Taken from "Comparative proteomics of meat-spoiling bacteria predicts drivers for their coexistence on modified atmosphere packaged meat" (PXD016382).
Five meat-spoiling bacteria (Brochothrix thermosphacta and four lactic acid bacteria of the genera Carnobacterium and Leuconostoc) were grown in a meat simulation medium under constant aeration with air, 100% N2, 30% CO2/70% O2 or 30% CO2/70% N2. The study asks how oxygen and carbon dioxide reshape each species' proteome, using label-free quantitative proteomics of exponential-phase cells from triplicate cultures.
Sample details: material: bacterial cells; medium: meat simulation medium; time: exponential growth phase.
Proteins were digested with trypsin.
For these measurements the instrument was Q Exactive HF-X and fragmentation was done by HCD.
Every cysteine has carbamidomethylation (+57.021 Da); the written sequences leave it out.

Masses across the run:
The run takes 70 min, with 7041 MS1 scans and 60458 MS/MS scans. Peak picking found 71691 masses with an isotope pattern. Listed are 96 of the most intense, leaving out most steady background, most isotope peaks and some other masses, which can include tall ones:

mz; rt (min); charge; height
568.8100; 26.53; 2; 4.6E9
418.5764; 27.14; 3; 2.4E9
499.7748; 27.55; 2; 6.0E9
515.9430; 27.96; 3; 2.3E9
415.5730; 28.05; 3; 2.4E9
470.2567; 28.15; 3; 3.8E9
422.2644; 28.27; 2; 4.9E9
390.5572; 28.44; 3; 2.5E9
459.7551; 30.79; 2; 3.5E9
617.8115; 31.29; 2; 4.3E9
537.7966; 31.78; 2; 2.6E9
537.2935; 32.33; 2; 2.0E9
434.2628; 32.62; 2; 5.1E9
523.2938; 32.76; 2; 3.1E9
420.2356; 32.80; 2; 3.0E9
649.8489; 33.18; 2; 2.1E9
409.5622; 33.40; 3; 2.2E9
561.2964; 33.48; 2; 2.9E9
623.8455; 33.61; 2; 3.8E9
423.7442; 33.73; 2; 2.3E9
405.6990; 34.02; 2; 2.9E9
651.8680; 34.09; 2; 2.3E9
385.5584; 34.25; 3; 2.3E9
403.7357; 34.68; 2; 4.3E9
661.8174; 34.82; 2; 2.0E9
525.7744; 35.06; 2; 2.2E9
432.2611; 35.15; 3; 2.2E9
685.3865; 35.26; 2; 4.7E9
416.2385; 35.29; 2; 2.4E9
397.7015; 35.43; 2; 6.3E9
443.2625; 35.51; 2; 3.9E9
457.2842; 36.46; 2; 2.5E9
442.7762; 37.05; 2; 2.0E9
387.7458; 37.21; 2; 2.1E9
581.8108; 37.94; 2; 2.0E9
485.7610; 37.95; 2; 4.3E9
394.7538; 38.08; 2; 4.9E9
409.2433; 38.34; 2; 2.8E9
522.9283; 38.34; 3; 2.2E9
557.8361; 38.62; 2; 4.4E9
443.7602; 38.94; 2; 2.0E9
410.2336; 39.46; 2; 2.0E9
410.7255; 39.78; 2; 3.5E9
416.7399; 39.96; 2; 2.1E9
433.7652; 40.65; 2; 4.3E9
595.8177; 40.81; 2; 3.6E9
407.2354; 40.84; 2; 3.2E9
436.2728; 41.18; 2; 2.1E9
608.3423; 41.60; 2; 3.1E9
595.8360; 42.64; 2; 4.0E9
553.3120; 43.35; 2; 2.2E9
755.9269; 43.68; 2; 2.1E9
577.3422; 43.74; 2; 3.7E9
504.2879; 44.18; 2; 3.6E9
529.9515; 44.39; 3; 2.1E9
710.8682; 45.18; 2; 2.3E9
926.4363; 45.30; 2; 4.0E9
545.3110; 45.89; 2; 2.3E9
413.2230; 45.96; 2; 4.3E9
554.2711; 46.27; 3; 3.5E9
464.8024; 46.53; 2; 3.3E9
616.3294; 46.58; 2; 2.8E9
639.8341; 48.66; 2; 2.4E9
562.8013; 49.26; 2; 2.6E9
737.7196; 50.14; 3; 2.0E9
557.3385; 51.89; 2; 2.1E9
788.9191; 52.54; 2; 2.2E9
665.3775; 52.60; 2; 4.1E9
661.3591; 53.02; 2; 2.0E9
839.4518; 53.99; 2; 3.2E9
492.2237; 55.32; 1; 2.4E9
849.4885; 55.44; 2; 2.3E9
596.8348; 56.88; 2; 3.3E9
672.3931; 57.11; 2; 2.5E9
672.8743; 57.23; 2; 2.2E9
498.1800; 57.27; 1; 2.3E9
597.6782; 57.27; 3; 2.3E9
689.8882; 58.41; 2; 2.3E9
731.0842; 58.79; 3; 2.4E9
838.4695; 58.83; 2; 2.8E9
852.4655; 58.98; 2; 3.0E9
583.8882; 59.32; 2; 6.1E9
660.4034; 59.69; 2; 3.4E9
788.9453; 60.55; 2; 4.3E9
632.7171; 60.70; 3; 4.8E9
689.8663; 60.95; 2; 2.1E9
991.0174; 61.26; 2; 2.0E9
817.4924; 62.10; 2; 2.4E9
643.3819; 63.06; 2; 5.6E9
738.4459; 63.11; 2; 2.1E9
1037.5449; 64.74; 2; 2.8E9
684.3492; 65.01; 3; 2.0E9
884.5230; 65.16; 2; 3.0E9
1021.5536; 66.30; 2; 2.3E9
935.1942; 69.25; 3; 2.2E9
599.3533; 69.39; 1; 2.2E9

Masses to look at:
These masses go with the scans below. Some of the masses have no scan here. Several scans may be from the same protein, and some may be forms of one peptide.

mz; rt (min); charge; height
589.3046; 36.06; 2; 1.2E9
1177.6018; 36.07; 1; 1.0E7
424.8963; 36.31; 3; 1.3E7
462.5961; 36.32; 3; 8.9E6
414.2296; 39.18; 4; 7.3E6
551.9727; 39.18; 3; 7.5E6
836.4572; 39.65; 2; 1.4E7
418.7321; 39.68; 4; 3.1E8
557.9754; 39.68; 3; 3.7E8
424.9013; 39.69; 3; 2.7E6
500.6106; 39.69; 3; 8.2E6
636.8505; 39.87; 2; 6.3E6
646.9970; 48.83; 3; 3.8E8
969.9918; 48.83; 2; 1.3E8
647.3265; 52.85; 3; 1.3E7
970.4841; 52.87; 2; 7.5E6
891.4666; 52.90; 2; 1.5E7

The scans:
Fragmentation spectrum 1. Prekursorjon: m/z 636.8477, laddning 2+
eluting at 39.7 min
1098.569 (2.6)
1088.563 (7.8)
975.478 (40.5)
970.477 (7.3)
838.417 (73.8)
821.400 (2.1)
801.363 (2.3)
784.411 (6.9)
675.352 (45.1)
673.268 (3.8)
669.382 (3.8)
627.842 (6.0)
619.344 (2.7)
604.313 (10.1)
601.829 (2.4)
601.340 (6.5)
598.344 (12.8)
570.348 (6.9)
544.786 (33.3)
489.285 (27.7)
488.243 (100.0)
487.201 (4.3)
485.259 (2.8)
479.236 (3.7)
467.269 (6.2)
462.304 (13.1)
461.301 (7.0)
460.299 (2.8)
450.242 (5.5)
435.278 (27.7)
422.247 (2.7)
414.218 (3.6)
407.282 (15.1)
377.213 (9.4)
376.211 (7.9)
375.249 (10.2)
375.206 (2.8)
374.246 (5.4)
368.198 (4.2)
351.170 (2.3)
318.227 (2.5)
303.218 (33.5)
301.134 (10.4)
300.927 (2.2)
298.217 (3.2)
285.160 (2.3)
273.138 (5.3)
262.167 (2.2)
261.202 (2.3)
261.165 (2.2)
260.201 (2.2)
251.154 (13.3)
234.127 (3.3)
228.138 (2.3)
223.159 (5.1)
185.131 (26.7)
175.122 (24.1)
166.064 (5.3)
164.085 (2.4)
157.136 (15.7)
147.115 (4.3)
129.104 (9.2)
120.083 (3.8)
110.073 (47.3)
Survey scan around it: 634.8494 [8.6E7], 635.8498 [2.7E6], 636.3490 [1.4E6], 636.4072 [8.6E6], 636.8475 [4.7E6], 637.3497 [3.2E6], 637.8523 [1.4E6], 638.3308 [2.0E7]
Candidate: ALIHYADGEKR
Est. probability: 0.99
Ions assigned: [(175.122, "y1+ +R"), (303.218, "y2+ +K"), (489.285, "y4+ +GE"), (604.313, "y5+ +D"), (675.352, "y6+ +A"), (838.417, "y7+ +Y"), (975.478, "y8+ +H"), (488.243, "y8++"), (1088.563, "y9+ +I"), (544.786, "y9++"), (185.131, "b2+ +AL"), (298.217, "b3+ +I"), (435.278, "b4+ +H"), (598.344, "b5+ +Y"), (669.382, "b6+ +A"), (784.411, "b7+ +D"), (970.477, "b9+ +GE"), (1098.569, "b10+ +K"), (479.236, "y8-H2O++"), (157.136, "a2+"), (407.282, "a4+"), (570.348, "a5+"), (627.842, "precursor-H2O++"), (223.159, "internal-IH-CO"), (251.154, "internal-IH"), (273.138, "internal-HY-CO"), (301.134, "internal-HY"), (414.218, "internal-IHY"), (485.259, "internal-IHYA"), (487.201, "internal-HYAD"), (110.073, "H immonium")]

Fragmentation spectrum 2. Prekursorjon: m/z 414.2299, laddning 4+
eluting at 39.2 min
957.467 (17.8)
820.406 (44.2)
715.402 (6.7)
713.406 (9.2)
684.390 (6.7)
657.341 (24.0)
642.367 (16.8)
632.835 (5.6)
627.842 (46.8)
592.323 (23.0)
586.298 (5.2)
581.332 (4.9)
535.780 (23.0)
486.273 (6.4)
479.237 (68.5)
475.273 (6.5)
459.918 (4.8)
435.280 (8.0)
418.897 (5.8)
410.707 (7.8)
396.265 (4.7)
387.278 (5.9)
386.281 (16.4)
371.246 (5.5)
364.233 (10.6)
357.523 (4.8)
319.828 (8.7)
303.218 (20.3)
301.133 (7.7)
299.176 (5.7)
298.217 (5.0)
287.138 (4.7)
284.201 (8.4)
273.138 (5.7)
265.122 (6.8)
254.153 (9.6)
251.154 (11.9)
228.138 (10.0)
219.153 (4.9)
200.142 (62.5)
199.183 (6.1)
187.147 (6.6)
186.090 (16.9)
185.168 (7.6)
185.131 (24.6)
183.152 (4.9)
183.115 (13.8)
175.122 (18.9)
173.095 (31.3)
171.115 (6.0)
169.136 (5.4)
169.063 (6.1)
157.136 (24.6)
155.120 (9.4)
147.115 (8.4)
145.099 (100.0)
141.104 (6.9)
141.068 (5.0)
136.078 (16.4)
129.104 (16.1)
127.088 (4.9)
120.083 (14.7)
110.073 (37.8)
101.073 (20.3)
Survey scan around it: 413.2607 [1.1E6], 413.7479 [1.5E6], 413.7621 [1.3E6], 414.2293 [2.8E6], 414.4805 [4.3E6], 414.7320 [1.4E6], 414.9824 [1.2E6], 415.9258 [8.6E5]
Candidate: TANIALIHYAD(-h2o)GEKR
Est. probability: 0.60
Other contenders: TANIALIHYADGE(-h2o)KR, probability 0.25
The site of the modification is ambiguous.
Ions assigned, taking the likeliest candidate: [(175.122, "y1+ +R"), (303.218, "y2+ +K"), (586.298, "y5+ +D(-h2o)GE"), (657.341, "y6+ +A"), (820.406, "y7+ +Y"), (410.707, "y7++"), (957.467, "y8+ +H"), (479.237, "y8++"), (319.828, "y8+++"), (535.780, "y9++ +I"), (357.523, "y9+++"), (592.323, "y10++ +L"), (627.842, "y11++ +A"), (418.897, "y11+++"), (684.390, "y12++ +I"), (173.095, "b2+ +TA"), (287.138, "b3+ +N"), (145.099, "a2+"), (141.068, "internal-AD(-h2o)-CO"), (157.136, "internal-IA-CO"), (169.063, "internal-AD(-h2o)"), (185.131, "internal-IA"), (186.090, "internal-AN"), (200.142, "internal-NI-CO"), (228.138, "internal-NI"), (251.154, "internal-IH"), (273.138, "internal-HY-CO"), (298.217, "internal-IAL"), (299.176, "internal-ANI"), (301.133, "internal-HY"), (435.280, "internal-ALIH"), (110.073, "H immonium"), (136.078, "Y immonium")]

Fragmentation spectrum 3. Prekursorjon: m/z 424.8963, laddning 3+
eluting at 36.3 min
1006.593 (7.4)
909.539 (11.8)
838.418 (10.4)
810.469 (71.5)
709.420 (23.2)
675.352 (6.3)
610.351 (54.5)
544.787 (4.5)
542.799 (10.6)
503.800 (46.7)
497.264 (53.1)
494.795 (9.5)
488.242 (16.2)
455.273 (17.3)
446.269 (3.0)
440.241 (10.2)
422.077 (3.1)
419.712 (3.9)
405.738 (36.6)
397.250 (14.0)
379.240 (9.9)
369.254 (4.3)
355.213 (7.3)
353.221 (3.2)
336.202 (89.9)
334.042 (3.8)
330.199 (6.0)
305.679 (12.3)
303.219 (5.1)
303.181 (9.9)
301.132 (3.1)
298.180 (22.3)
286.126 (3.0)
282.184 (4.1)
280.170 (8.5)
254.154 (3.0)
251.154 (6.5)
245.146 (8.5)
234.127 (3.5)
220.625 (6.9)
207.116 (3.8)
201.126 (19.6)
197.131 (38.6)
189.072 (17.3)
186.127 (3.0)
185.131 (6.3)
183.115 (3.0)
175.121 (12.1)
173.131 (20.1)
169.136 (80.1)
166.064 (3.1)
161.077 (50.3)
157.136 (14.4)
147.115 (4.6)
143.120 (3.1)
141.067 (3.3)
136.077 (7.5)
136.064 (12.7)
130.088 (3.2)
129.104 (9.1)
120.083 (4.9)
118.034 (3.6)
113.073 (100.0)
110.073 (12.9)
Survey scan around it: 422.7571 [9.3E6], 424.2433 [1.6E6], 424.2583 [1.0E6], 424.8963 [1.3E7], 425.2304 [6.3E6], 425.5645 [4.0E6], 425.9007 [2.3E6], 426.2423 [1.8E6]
Same neutral mass as scan 1, at another charge, but 3 min earlier. Shared peaks include scan 1's b2+, y1+, y2+, y6+, y7+, y8++ and y9++.
Candidate: ALIHYADGEKR
Est. probability: 0.75
Other contenders: another sequence or form, probability 0.25
Ions assigned: [(175.121, "y1+ +R"), (303.219, "y2+ +K"), (245.146, "y4++ +GE"), (675.352, "y6+ +AD"), (838.418, "y7+ +Y"), (419.712, "y7++"), (488.242, "y8++ +H"), (544.787, "y9++ +I"), (185.131, "b2+ +AL"), (157.136, "a2+"), (110.073, "H immonium"), (136.077, "Y immonium")]

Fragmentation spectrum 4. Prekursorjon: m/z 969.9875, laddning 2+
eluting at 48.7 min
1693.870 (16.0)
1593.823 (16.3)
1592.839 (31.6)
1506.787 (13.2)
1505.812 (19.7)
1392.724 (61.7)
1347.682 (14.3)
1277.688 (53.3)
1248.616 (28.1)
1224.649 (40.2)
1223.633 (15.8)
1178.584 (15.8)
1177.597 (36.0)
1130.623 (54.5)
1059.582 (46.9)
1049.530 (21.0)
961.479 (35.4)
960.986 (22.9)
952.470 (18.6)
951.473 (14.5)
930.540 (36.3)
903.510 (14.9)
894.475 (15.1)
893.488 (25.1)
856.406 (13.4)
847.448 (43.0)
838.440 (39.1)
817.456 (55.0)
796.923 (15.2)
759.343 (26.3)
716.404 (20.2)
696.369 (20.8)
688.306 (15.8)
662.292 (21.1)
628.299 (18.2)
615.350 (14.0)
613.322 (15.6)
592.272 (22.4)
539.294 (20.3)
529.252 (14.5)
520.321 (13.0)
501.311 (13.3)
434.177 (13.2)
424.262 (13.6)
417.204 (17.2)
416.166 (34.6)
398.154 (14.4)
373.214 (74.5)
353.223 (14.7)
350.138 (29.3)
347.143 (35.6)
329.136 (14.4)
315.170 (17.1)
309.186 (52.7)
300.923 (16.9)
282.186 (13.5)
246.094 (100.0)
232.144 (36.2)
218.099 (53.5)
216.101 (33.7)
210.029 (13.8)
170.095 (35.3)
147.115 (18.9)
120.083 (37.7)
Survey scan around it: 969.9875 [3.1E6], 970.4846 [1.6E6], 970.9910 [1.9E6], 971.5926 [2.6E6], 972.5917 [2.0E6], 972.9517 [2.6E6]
Candidate: NMTSLDFAEITTNKPEK
Est. probability: 0.99
Ions assigned: [(147.115, "y1+ +K"), (373.214, "y3+ +PE"), (501.311, "y4+ +K"), (615.350, "y5+ +N"), (716.404, "y6+ +T"), (817.456, "y7+ +T"), (930.540, "y8+ +I"), (1059.582, "y9+ +E"), (1130.623, "y10+ +A"), (1277.688, "y11+ +F"), (1392.724, "y12+ +D"), (1505.812, "y13+ +L"), (1592.839, "y14+ +S"), (796.923, "y14++"), (847.448, "y15++ +T"), (246.094, "b2+ +NM"), (347.143, "b3+ +T"), (434.177, "b4+ +S"), (662.292, "b6+ +LD"), (838.440, "y15-H2O++"), (329.136, "b3-H2O+"), (416.166, "b4-H2O+"), (529.252, "b5-H2O+"), (218.099, "a2+"), (960.986, "precursor-H2O++"), (961.479, "precursor-NH3++"), (216.101, "internal-TN"), (417.204, "internal-TSLD"), (120.083, "F immonium")]

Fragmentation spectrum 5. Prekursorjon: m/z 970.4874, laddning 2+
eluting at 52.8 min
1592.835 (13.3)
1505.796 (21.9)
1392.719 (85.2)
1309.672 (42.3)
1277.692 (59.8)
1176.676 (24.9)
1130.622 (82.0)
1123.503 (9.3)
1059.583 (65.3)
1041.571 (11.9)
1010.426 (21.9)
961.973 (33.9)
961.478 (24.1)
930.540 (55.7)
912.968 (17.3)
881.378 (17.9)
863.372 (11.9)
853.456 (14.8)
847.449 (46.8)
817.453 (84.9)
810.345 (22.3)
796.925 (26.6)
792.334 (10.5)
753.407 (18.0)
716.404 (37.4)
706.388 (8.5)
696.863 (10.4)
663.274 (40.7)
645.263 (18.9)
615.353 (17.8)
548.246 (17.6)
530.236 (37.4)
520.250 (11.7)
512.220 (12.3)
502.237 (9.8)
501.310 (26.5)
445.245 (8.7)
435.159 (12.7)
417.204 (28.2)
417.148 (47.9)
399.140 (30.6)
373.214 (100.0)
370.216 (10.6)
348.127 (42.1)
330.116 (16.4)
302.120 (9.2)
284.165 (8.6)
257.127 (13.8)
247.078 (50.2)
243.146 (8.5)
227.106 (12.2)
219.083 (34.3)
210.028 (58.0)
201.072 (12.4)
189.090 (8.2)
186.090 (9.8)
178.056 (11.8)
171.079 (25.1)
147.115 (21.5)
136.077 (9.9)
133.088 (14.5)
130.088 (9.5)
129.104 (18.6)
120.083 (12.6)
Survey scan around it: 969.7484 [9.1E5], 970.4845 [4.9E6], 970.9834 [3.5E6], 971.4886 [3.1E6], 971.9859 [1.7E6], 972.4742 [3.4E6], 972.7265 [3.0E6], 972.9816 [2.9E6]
Relative to scan 4, the neutral mass is about 1.00 Da heavier. The peaks in common include that scan's y9+, y10+, y11+, y12+, y13+, y14+, y14++ and y15++.
Candidate: N(deam)MTSLDFAEITTNKPEK
Est. probability: 0.99
Ions assigned: [(147.115, "y1+ +K"), (373.214, "y3+ +PE"), (501.310, "y4+ +K"), (615.353, "y5+ +N"), (716.404, "y6+ +T"), (817.453, "y7+ +T"), (930.540, "y8+ +I"), (1059.583, "y9+ +E"), (1130.622, "y10+ +A"), (1277.692, "y11+ +F"), (1392.719, "y12+ +D"), (696.863, "y12++"), (1505.796, "y13+ +L"), (753.407, "y13++"), (1592.835, "y14+ +S"), (796.925, "y14++"), (847.449, "y15++ +T"), (912.968, "y16++ +M"), (247.078, "b2+ +N(deam)M"), (348.127, "b3+ +T"), (435.159, "b4+ +S"), (548.246, "b5+ +L"), (663.274, "b6+ +D"), (810.345, "b7+ +F"), (881.378, "b8+ +A"), (1010.426, "b9+ +E"), (1123.503, "b10+ +I"), (129.104, "y1-H2O+"), (130.088, "y1-NH3+"), (1041.571, "y9-H2O+"), (330.116, "b3-H2O+"), (417.148, "b4-H2O+"), (530.236, "b5-H2O+"), (645.263, "b6-H2O+"), (792.334, "b7-H2O+"), (863.372, "b8-H2O+"), (219.083, "a2+"), (520.250, "a5+"), (961.478, "precursor-H2O++"), (961.973, "precursor-NH3++"), (171.079, "internal-TS-H2O"), (189.090, "internal-TS"), (227.106, "internal-PE"), (243.146, "internal-NK"), (417.204, "internal-TSLD"), (445.245, "internal-TTNK"), (120.083, "F immonium")]

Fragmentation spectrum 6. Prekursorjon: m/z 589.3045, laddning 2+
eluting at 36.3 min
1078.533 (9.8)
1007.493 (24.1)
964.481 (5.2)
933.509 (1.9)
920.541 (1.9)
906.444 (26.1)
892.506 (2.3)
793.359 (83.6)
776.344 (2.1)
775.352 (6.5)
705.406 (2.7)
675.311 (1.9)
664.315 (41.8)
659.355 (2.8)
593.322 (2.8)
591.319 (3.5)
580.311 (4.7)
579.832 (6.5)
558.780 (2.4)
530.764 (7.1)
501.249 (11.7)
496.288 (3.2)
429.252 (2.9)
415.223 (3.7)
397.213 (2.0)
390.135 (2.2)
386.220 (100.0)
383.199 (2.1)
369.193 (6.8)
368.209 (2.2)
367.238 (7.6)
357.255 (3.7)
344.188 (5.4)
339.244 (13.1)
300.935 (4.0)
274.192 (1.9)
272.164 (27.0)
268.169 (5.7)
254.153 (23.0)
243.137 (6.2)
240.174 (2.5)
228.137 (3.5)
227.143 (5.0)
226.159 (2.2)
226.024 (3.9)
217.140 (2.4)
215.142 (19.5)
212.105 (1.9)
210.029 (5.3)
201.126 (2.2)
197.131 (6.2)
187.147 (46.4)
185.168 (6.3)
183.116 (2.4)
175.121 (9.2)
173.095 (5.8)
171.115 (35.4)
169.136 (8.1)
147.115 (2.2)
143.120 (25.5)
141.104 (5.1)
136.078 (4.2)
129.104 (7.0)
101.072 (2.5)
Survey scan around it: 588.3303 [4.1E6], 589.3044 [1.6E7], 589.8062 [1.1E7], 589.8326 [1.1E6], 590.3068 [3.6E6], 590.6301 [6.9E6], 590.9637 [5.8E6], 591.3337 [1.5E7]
Candidate: VATIEYDPNR
Est. probability: 0.99
Ions assigned: [(175.121, "y1+ +R"), (386.220, "y3+ +PN"), (501.249, "y4+ +D"), (664.315, "y5+ +Y"), (793.359, "y6+ +E"), (906.444, "y7+ +I"), (1007.493, "y8+ +T"), (1078.533, "y9+ +A"), (171.115, "b2+ +VA"), (272.164, "b3+ +T"), (368.209, "y3-H2O+"), (369.193, "y3-NH3+"), (775.352, "y6-H2O+"), (530.764, "y9-H2O++"), (254.153, "b3-H2O+"), (367.238, "b4-H2O+"), (496.288, "b5-H2O+"), (659.355, "b6-H2O+"), (143.120, "a2+"), (173.095, "internal-AT"), (187.147, "internal-TI-CO"), (197.131, "internal-TI-H2O"), (212.105, "internal-PN"), (215.142, "internal-TI"), (243.137, "internal-IE"), (344.188, "internal-TIE"), (415.223, "internal-ATIE"), (136.078, "Y immonium")]

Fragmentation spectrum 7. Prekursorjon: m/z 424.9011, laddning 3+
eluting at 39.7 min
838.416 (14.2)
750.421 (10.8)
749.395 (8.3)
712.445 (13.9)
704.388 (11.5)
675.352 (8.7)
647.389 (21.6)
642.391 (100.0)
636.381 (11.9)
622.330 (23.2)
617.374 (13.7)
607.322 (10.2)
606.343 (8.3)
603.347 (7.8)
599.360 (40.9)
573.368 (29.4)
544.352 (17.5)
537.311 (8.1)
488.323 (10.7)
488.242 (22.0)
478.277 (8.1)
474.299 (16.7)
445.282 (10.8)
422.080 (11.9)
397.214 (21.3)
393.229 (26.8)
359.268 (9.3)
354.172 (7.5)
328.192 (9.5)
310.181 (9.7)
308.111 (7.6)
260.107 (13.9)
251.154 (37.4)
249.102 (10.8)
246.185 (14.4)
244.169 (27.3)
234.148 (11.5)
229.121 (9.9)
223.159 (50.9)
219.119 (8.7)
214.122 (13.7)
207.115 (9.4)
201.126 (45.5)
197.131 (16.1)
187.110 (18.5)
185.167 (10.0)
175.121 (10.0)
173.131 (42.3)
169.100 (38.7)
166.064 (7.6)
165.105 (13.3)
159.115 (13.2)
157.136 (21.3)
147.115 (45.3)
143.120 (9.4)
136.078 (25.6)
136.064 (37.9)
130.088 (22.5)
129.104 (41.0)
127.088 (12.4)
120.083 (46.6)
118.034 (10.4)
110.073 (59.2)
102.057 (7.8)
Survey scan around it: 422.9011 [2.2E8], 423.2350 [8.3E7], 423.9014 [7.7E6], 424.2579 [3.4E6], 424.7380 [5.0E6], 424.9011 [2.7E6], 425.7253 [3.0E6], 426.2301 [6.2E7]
Candidate: ALIHYADGEKR
Est. probability: 0.35
Other contenders: another sequence or form, probability 0.65
Ions assigned: [(175.121, "y1+ +R"), (675.352, "y6+"), (838.416, "y7+ +Y"), (488.242, "y8++ +H"), (157.136, "a2+"), (110.073, "H immonium"), (136.078, "Y immonium")]

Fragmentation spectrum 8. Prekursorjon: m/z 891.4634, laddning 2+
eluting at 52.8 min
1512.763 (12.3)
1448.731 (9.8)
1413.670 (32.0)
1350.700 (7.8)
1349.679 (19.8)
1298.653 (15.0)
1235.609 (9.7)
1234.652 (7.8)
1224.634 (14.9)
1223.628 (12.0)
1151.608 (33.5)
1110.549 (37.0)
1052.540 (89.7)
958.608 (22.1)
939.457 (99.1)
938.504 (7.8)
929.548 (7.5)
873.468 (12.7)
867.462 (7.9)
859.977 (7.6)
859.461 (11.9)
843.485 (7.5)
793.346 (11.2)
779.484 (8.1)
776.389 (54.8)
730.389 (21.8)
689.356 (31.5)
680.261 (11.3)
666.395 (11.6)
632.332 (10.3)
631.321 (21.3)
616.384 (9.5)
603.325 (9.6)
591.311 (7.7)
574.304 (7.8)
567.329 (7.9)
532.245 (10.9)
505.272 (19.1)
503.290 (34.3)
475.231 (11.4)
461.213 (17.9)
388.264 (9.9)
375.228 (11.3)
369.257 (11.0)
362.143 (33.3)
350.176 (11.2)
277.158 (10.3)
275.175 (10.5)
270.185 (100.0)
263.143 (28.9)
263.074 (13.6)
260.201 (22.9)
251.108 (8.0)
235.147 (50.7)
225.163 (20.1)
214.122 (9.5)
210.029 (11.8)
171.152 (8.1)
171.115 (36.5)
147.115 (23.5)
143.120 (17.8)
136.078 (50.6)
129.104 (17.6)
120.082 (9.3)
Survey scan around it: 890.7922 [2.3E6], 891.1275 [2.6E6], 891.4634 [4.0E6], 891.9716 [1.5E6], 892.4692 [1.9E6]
Candidate: GLVVDM(ox)VIYSGEGADIK
Est. probability: 0.99
Ions assigned: [(147.115, "y1+ +K"), (260.201, "y2+ +I"), (375.228, "y3+ +D"), (503.290, "y5+ +GA"), (632.332, "y6+ +E"), (689.356, "y7+ +G"), (776.389, "y8+ +S"), (939.457, "y9+ +Y"), (1052.540, "y10+ +I"), (1151.608, "y11+ +V"), (1298.653, "y12+ +M(ox)"), (1413.670, "y13+ +D"), (171.115, "b2+ +GL"), (270.185, "b3+ +V"), (369.257, "b4+ +V"), (631.321, "b6+ +DM(ox)"), (730.389, "b7+ +V"), (843.485, "b8+ +I"), (129.104, "y1-H2O+"), (1234.652, "y12-CH4SO+"), (1349.679, "y13-CH4SO+"), (666.395, "b7-CH4SO+"), (143.120, "a2+"), (603.325, "a6+"), (859.461, "precursor-CH4SO++"), (251.108, "internal-YS"), (263.074, "internal-DM(ox)"), (277.158, "internal-IY"), (362.143, "internal-VDM(ox)"), (461.213, "internal-VVDM(ox)"), (475.231, "internal-DM(ox)VI"), (136.078, "Y immonium")]

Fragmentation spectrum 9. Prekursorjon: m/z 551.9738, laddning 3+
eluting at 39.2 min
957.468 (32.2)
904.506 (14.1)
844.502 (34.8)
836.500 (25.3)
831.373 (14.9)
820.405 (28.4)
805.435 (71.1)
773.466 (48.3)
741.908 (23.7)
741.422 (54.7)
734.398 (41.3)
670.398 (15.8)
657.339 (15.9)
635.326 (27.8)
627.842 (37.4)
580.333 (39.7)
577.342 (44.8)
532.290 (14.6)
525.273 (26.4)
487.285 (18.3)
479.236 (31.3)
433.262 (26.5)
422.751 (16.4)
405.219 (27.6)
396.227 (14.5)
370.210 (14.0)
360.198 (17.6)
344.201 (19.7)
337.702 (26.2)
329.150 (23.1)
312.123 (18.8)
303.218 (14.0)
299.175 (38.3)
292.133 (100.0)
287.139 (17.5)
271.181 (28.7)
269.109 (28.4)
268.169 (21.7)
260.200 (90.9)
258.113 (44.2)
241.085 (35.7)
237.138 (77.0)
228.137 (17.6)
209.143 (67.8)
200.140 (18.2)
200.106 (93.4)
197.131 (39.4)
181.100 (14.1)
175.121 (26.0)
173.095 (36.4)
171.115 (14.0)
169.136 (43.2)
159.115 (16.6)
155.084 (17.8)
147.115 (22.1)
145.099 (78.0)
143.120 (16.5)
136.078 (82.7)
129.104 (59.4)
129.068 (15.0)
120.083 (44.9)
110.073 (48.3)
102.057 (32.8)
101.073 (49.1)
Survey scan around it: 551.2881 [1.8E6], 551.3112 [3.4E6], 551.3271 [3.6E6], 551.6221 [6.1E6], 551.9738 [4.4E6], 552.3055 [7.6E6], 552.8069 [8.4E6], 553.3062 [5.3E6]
Candidate: TANIALIHYAD(-h2o)GEKR
Est. probability: 0.25
Other contenders: TANIALIHYADGE(-h2o)KR, probability 0.10; another sequence or form, probability 0.65
The site of the modification is ambiguous.
Ions assigned, taking the likeliest candidate: [(175.121, "y1+ +R"), (303.218, "y2+ +K"), (657.339, "y6+"), (820.405, "y7+ +Y"), (957.468, "y8+ +H"), (479.236, "y8++"), (627.842, "y11++ +ALI"), (173.095, "b2+ +TA"), (287.139, "b3+ +N"), (155.084, "b2-H2O+"), (145.099, "a2+"), (299.175, "internal-ANI"), (370.210, "internal-ANIA"), (102.057, "E immonium"), (110.073, "H immonium"), (136.078, "Y immonium")]

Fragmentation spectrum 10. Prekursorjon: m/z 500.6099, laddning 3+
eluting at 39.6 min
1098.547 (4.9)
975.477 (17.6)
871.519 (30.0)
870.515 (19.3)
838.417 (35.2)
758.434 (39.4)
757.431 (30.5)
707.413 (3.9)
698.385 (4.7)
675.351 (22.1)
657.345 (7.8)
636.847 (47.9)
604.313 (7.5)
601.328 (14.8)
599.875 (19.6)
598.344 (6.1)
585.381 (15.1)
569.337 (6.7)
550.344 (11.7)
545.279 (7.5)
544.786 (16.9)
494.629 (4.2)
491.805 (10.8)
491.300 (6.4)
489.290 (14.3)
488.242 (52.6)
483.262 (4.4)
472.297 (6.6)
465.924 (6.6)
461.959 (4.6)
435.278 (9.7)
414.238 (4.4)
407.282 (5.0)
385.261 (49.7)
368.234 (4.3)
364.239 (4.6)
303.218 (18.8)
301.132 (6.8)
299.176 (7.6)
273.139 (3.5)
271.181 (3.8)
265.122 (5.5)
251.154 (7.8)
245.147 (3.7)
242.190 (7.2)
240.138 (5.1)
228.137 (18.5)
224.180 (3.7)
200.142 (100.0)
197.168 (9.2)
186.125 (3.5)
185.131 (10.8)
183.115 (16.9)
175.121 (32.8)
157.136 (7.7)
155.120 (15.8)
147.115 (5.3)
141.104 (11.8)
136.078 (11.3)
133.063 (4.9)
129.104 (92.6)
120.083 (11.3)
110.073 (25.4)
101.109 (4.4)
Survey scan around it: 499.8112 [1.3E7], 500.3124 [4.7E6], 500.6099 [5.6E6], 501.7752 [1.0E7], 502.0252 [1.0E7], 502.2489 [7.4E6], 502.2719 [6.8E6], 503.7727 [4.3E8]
Relative to scan 1, this peptide measures about 227.13 Da heavier. Shared peaks include that scan's y2+, y4+, y5+, y6+, y7+, y8+, y8++ and y9++.
Candidate: NIALIHYADGEKR
Est. probability: 0.99
Ions assigned: [(175.121, "y1+ +R"), (303.218, "y2+ +K"), (489.290, "y4+ +GE"), (245.147, "y4++"), (604.313, "y5+ +D"), (675.351, "y6+ +A"), (838.417, "y7+ +Y"), (975.477, "y8+ +H"), (488.242, "y8++"), (544.786, "y9++ +I"), (601.328, "y10++ +L"), (636.847, "y11++ +A"), (228.137, "b2+ +NI"), (299.176, "b3+ +A"), (657.345, "y6-H2O+"), (200.142, "a2+"), (271.181, "a3+"), (157.136, "internal-IA-CO"), (185.131, "internal-IA"), (251.154, "internal-IH"), (273.139, "internal-HY-CO"), (301.132, "internal-HY"), (364.239, "internal-LIH"), (435.278, "internal-ALIH"), (101.109, "K immonium"), (110.073, "H immonium"), (136.078, "Y immonium")]

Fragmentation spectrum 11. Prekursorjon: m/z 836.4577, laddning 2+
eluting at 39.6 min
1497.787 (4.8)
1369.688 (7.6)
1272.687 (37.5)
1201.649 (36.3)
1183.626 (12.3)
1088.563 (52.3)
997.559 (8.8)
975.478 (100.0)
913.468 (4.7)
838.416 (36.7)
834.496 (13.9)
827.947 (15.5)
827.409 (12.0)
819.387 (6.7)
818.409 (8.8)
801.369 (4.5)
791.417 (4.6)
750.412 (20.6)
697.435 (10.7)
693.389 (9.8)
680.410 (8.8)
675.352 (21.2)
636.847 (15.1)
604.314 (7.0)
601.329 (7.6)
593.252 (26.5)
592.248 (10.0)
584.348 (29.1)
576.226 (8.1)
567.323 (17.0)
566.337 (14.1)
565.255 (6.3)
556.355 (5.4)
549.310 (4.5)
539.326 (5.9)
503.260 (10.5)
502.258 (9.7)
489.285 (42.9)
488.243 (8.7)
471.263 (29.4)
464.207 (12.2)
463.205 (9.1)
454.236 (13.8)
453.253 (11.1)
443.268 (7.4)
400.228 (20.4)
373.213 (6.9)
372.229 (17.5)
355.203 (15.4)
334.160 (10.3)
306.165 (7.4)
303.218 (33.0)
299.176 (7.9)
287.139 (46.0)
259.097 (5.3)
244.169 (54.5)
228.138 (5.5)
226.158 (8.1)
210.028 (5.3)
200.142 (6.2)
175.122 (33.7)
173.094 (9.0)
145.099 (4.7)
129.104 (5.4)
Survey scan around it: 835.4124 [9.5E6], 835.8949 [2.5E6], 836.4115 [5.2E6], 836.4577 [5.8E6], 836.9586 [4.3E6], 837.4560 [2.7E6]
Against scan 10, the neutral mass is about 172.09 Da heavier. Recurring here: that scan's y4+, y5+, y6+, y7+, y8+, y8++, y10++ and y11++. Moved by the same mass: scan 10's b2+ to 400.228 (b4+ here), b3+ to 471.263 (b5+ here).
Candidate: TANIALIHYADGEKR
Est. probability: 0.99
Ions assigned: [(175.122, "y1+ +R"), (303.218, "y2+ +K"), (489.285, "y4+ +GE"), (604.314, "y5+ +D"), (675.352, "y6+ +A"), (838.416, "y7+ +Y"), (975.478, "y8+ +H"), (488.243, "y8++"), (1088.563, "y9+ +I"), (1201.649, "y10+ +L"), (601.329, "y10++"), (1272.687, "y11+ +A"), (636.847, "y11++"), (693.389, "y12++ +I"), (750.412, "y13++ +N"), (173.094, "b2+ +TA"), (287.139, "b3+ +N"), (400.228, "b4+ +I"), (471.263, "b5+ +A"), (584.348, "b6+ +L"), (697.435, "b7+ +I"), (834.496, "b8+ +H"), (997.559, "b9+ +Y"), (1183.626, "b11+ +AD"), (1369.688, "b13+ +GE"), (1497.787, "b14+ +K"), (453.253, "b5-H2O+"), (454.236, "b5-NH3+"), (566.337, "b6-H2O+"), (567.323, "b6-NH3+"), (680.410, "b7-NH3+"), (145.099, "a2+"), (372.229, "a4+"), (443.268, "a5+"), (556.355, "a6+"), (827.947, "precursor-NH3++"), (200.142, "internal-NI-CO"), (228.138, "internal-NI"), (299.176, "internal-ANI")]

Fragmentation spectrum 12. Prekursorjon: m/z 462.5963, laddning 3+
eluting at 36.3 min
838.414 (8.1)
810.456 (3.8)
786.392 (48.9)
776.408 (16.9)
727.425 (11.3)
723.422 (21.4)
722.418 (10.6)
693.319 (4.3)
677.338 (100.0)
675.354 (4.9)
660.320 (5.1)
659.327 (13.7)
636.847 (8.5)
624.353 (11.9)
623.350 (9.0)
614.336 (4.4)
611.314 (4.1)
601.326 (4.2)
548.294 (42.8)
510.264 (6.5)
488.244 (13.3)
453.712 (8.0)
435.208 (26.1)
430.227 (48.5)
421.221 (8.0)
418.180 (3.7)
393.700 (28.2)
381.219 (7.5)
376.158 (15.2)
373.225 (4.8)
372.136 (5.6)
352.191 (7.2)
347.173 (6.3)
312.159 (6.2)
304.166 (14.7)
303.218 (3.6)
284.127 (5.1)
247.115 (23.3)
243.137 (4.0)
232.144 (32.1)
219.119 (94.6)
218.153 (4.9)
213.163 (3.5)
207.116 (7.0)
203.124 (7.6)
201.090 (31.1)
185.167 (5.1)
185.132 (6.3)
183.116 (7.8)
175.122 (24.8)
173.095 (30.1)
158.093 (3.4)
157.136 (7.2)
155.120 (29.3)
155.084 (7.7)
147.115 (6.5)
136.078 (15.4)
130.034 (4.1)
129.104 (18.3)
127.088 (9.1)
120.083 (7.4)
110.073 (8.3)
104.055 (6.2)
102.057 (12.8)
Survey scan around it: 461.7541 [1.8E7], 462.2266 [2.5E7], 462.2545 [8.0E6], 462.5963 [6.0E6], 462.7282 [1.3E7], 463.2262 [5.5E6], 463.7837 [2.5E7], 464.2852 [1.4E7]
Compared with scan 1, this peptide measures about 113.09 Da heavier. The peaks in common include that scan's y1+, y2+, y6+, y7+ and y8++. Shifted by that mass, divided by the ion's charge: that scan's y9++ to 601.326 (y10++ here).
Candidate: IALIHYADGEKR
Est. probability: 0.90
Ions assigned: [(175.122, "y1+ +R"), (303.218, "y2+ +K"), (675.354, "y6+"), (838.414, "y7+ +Y"), (488.244, "y8++ +H"), (601.326, "y10++ +LI"), (636.847, "y11++ +A"), (185.132, "b2+ +IA"), (158.093, "y1-NH3+"), (157.136, "a2+"), (102.057, "E immonium"), (110.073, "H immonium"), (136.078, "Y immonium")]

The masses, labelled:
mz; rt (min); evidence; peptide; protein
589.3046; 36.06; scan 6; VATIEYDPNR; rplB
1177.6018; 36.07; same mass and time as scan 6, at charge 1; VATIEYDPNR; rplB
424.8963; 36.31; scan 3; ALIHYADGEKR (uncertain); rplB, if the peptide is right
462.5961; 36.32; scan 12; IALIHYADGEKR; rplB
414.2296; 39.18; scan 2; TANIALIHYAD(-h2o)GEKR (site uncertain); rplB
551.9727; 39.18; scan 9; TANIALIHYAD(-h2o)GEKR (only a guess); rplB, if the peptide is right
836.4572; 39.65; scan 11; TANIALIHYADGEKR; rplB
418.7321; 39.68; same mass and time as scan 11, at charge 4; TANIALIHYADGEKR; rplB
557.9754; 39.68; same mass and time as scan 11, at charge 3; TANIALIHYADGEKR; rplB
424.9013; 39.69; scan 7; ALIHYADGEKR (only a guess); rplB, if the peptide is right
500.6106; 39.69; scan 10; NIALIHYADGEKR; rplB
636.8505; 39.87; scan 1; ALIHYADGEKR; rplB
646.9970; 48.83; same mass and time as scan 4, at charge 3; NMTSLDFAEITTNKPEK; rplB
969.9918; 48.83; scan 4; NMTSLDFAEITTNKPEK; rplB
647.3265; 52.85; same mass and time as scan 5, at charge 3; N(deam)MTSLDFAEITTNKPEK; rplB
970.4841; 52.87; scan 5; N(deam)MTSLDFAEITTNKPEK; rplB
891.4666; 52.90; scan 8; GLVVDM(ox)VIYSGEGADIK; rplB

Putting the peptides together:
- Scans 1, 2, 4, 5, 6, 8, 10, 11 and 12: 7 peptides of Large ribosomal subunit protein uL2 (rplB, A0A1D2JV97). These scans cover residues 15-31, 78-102 and 109-125 of its 277 residues. Scans 3, 7 and 9 may belong here too.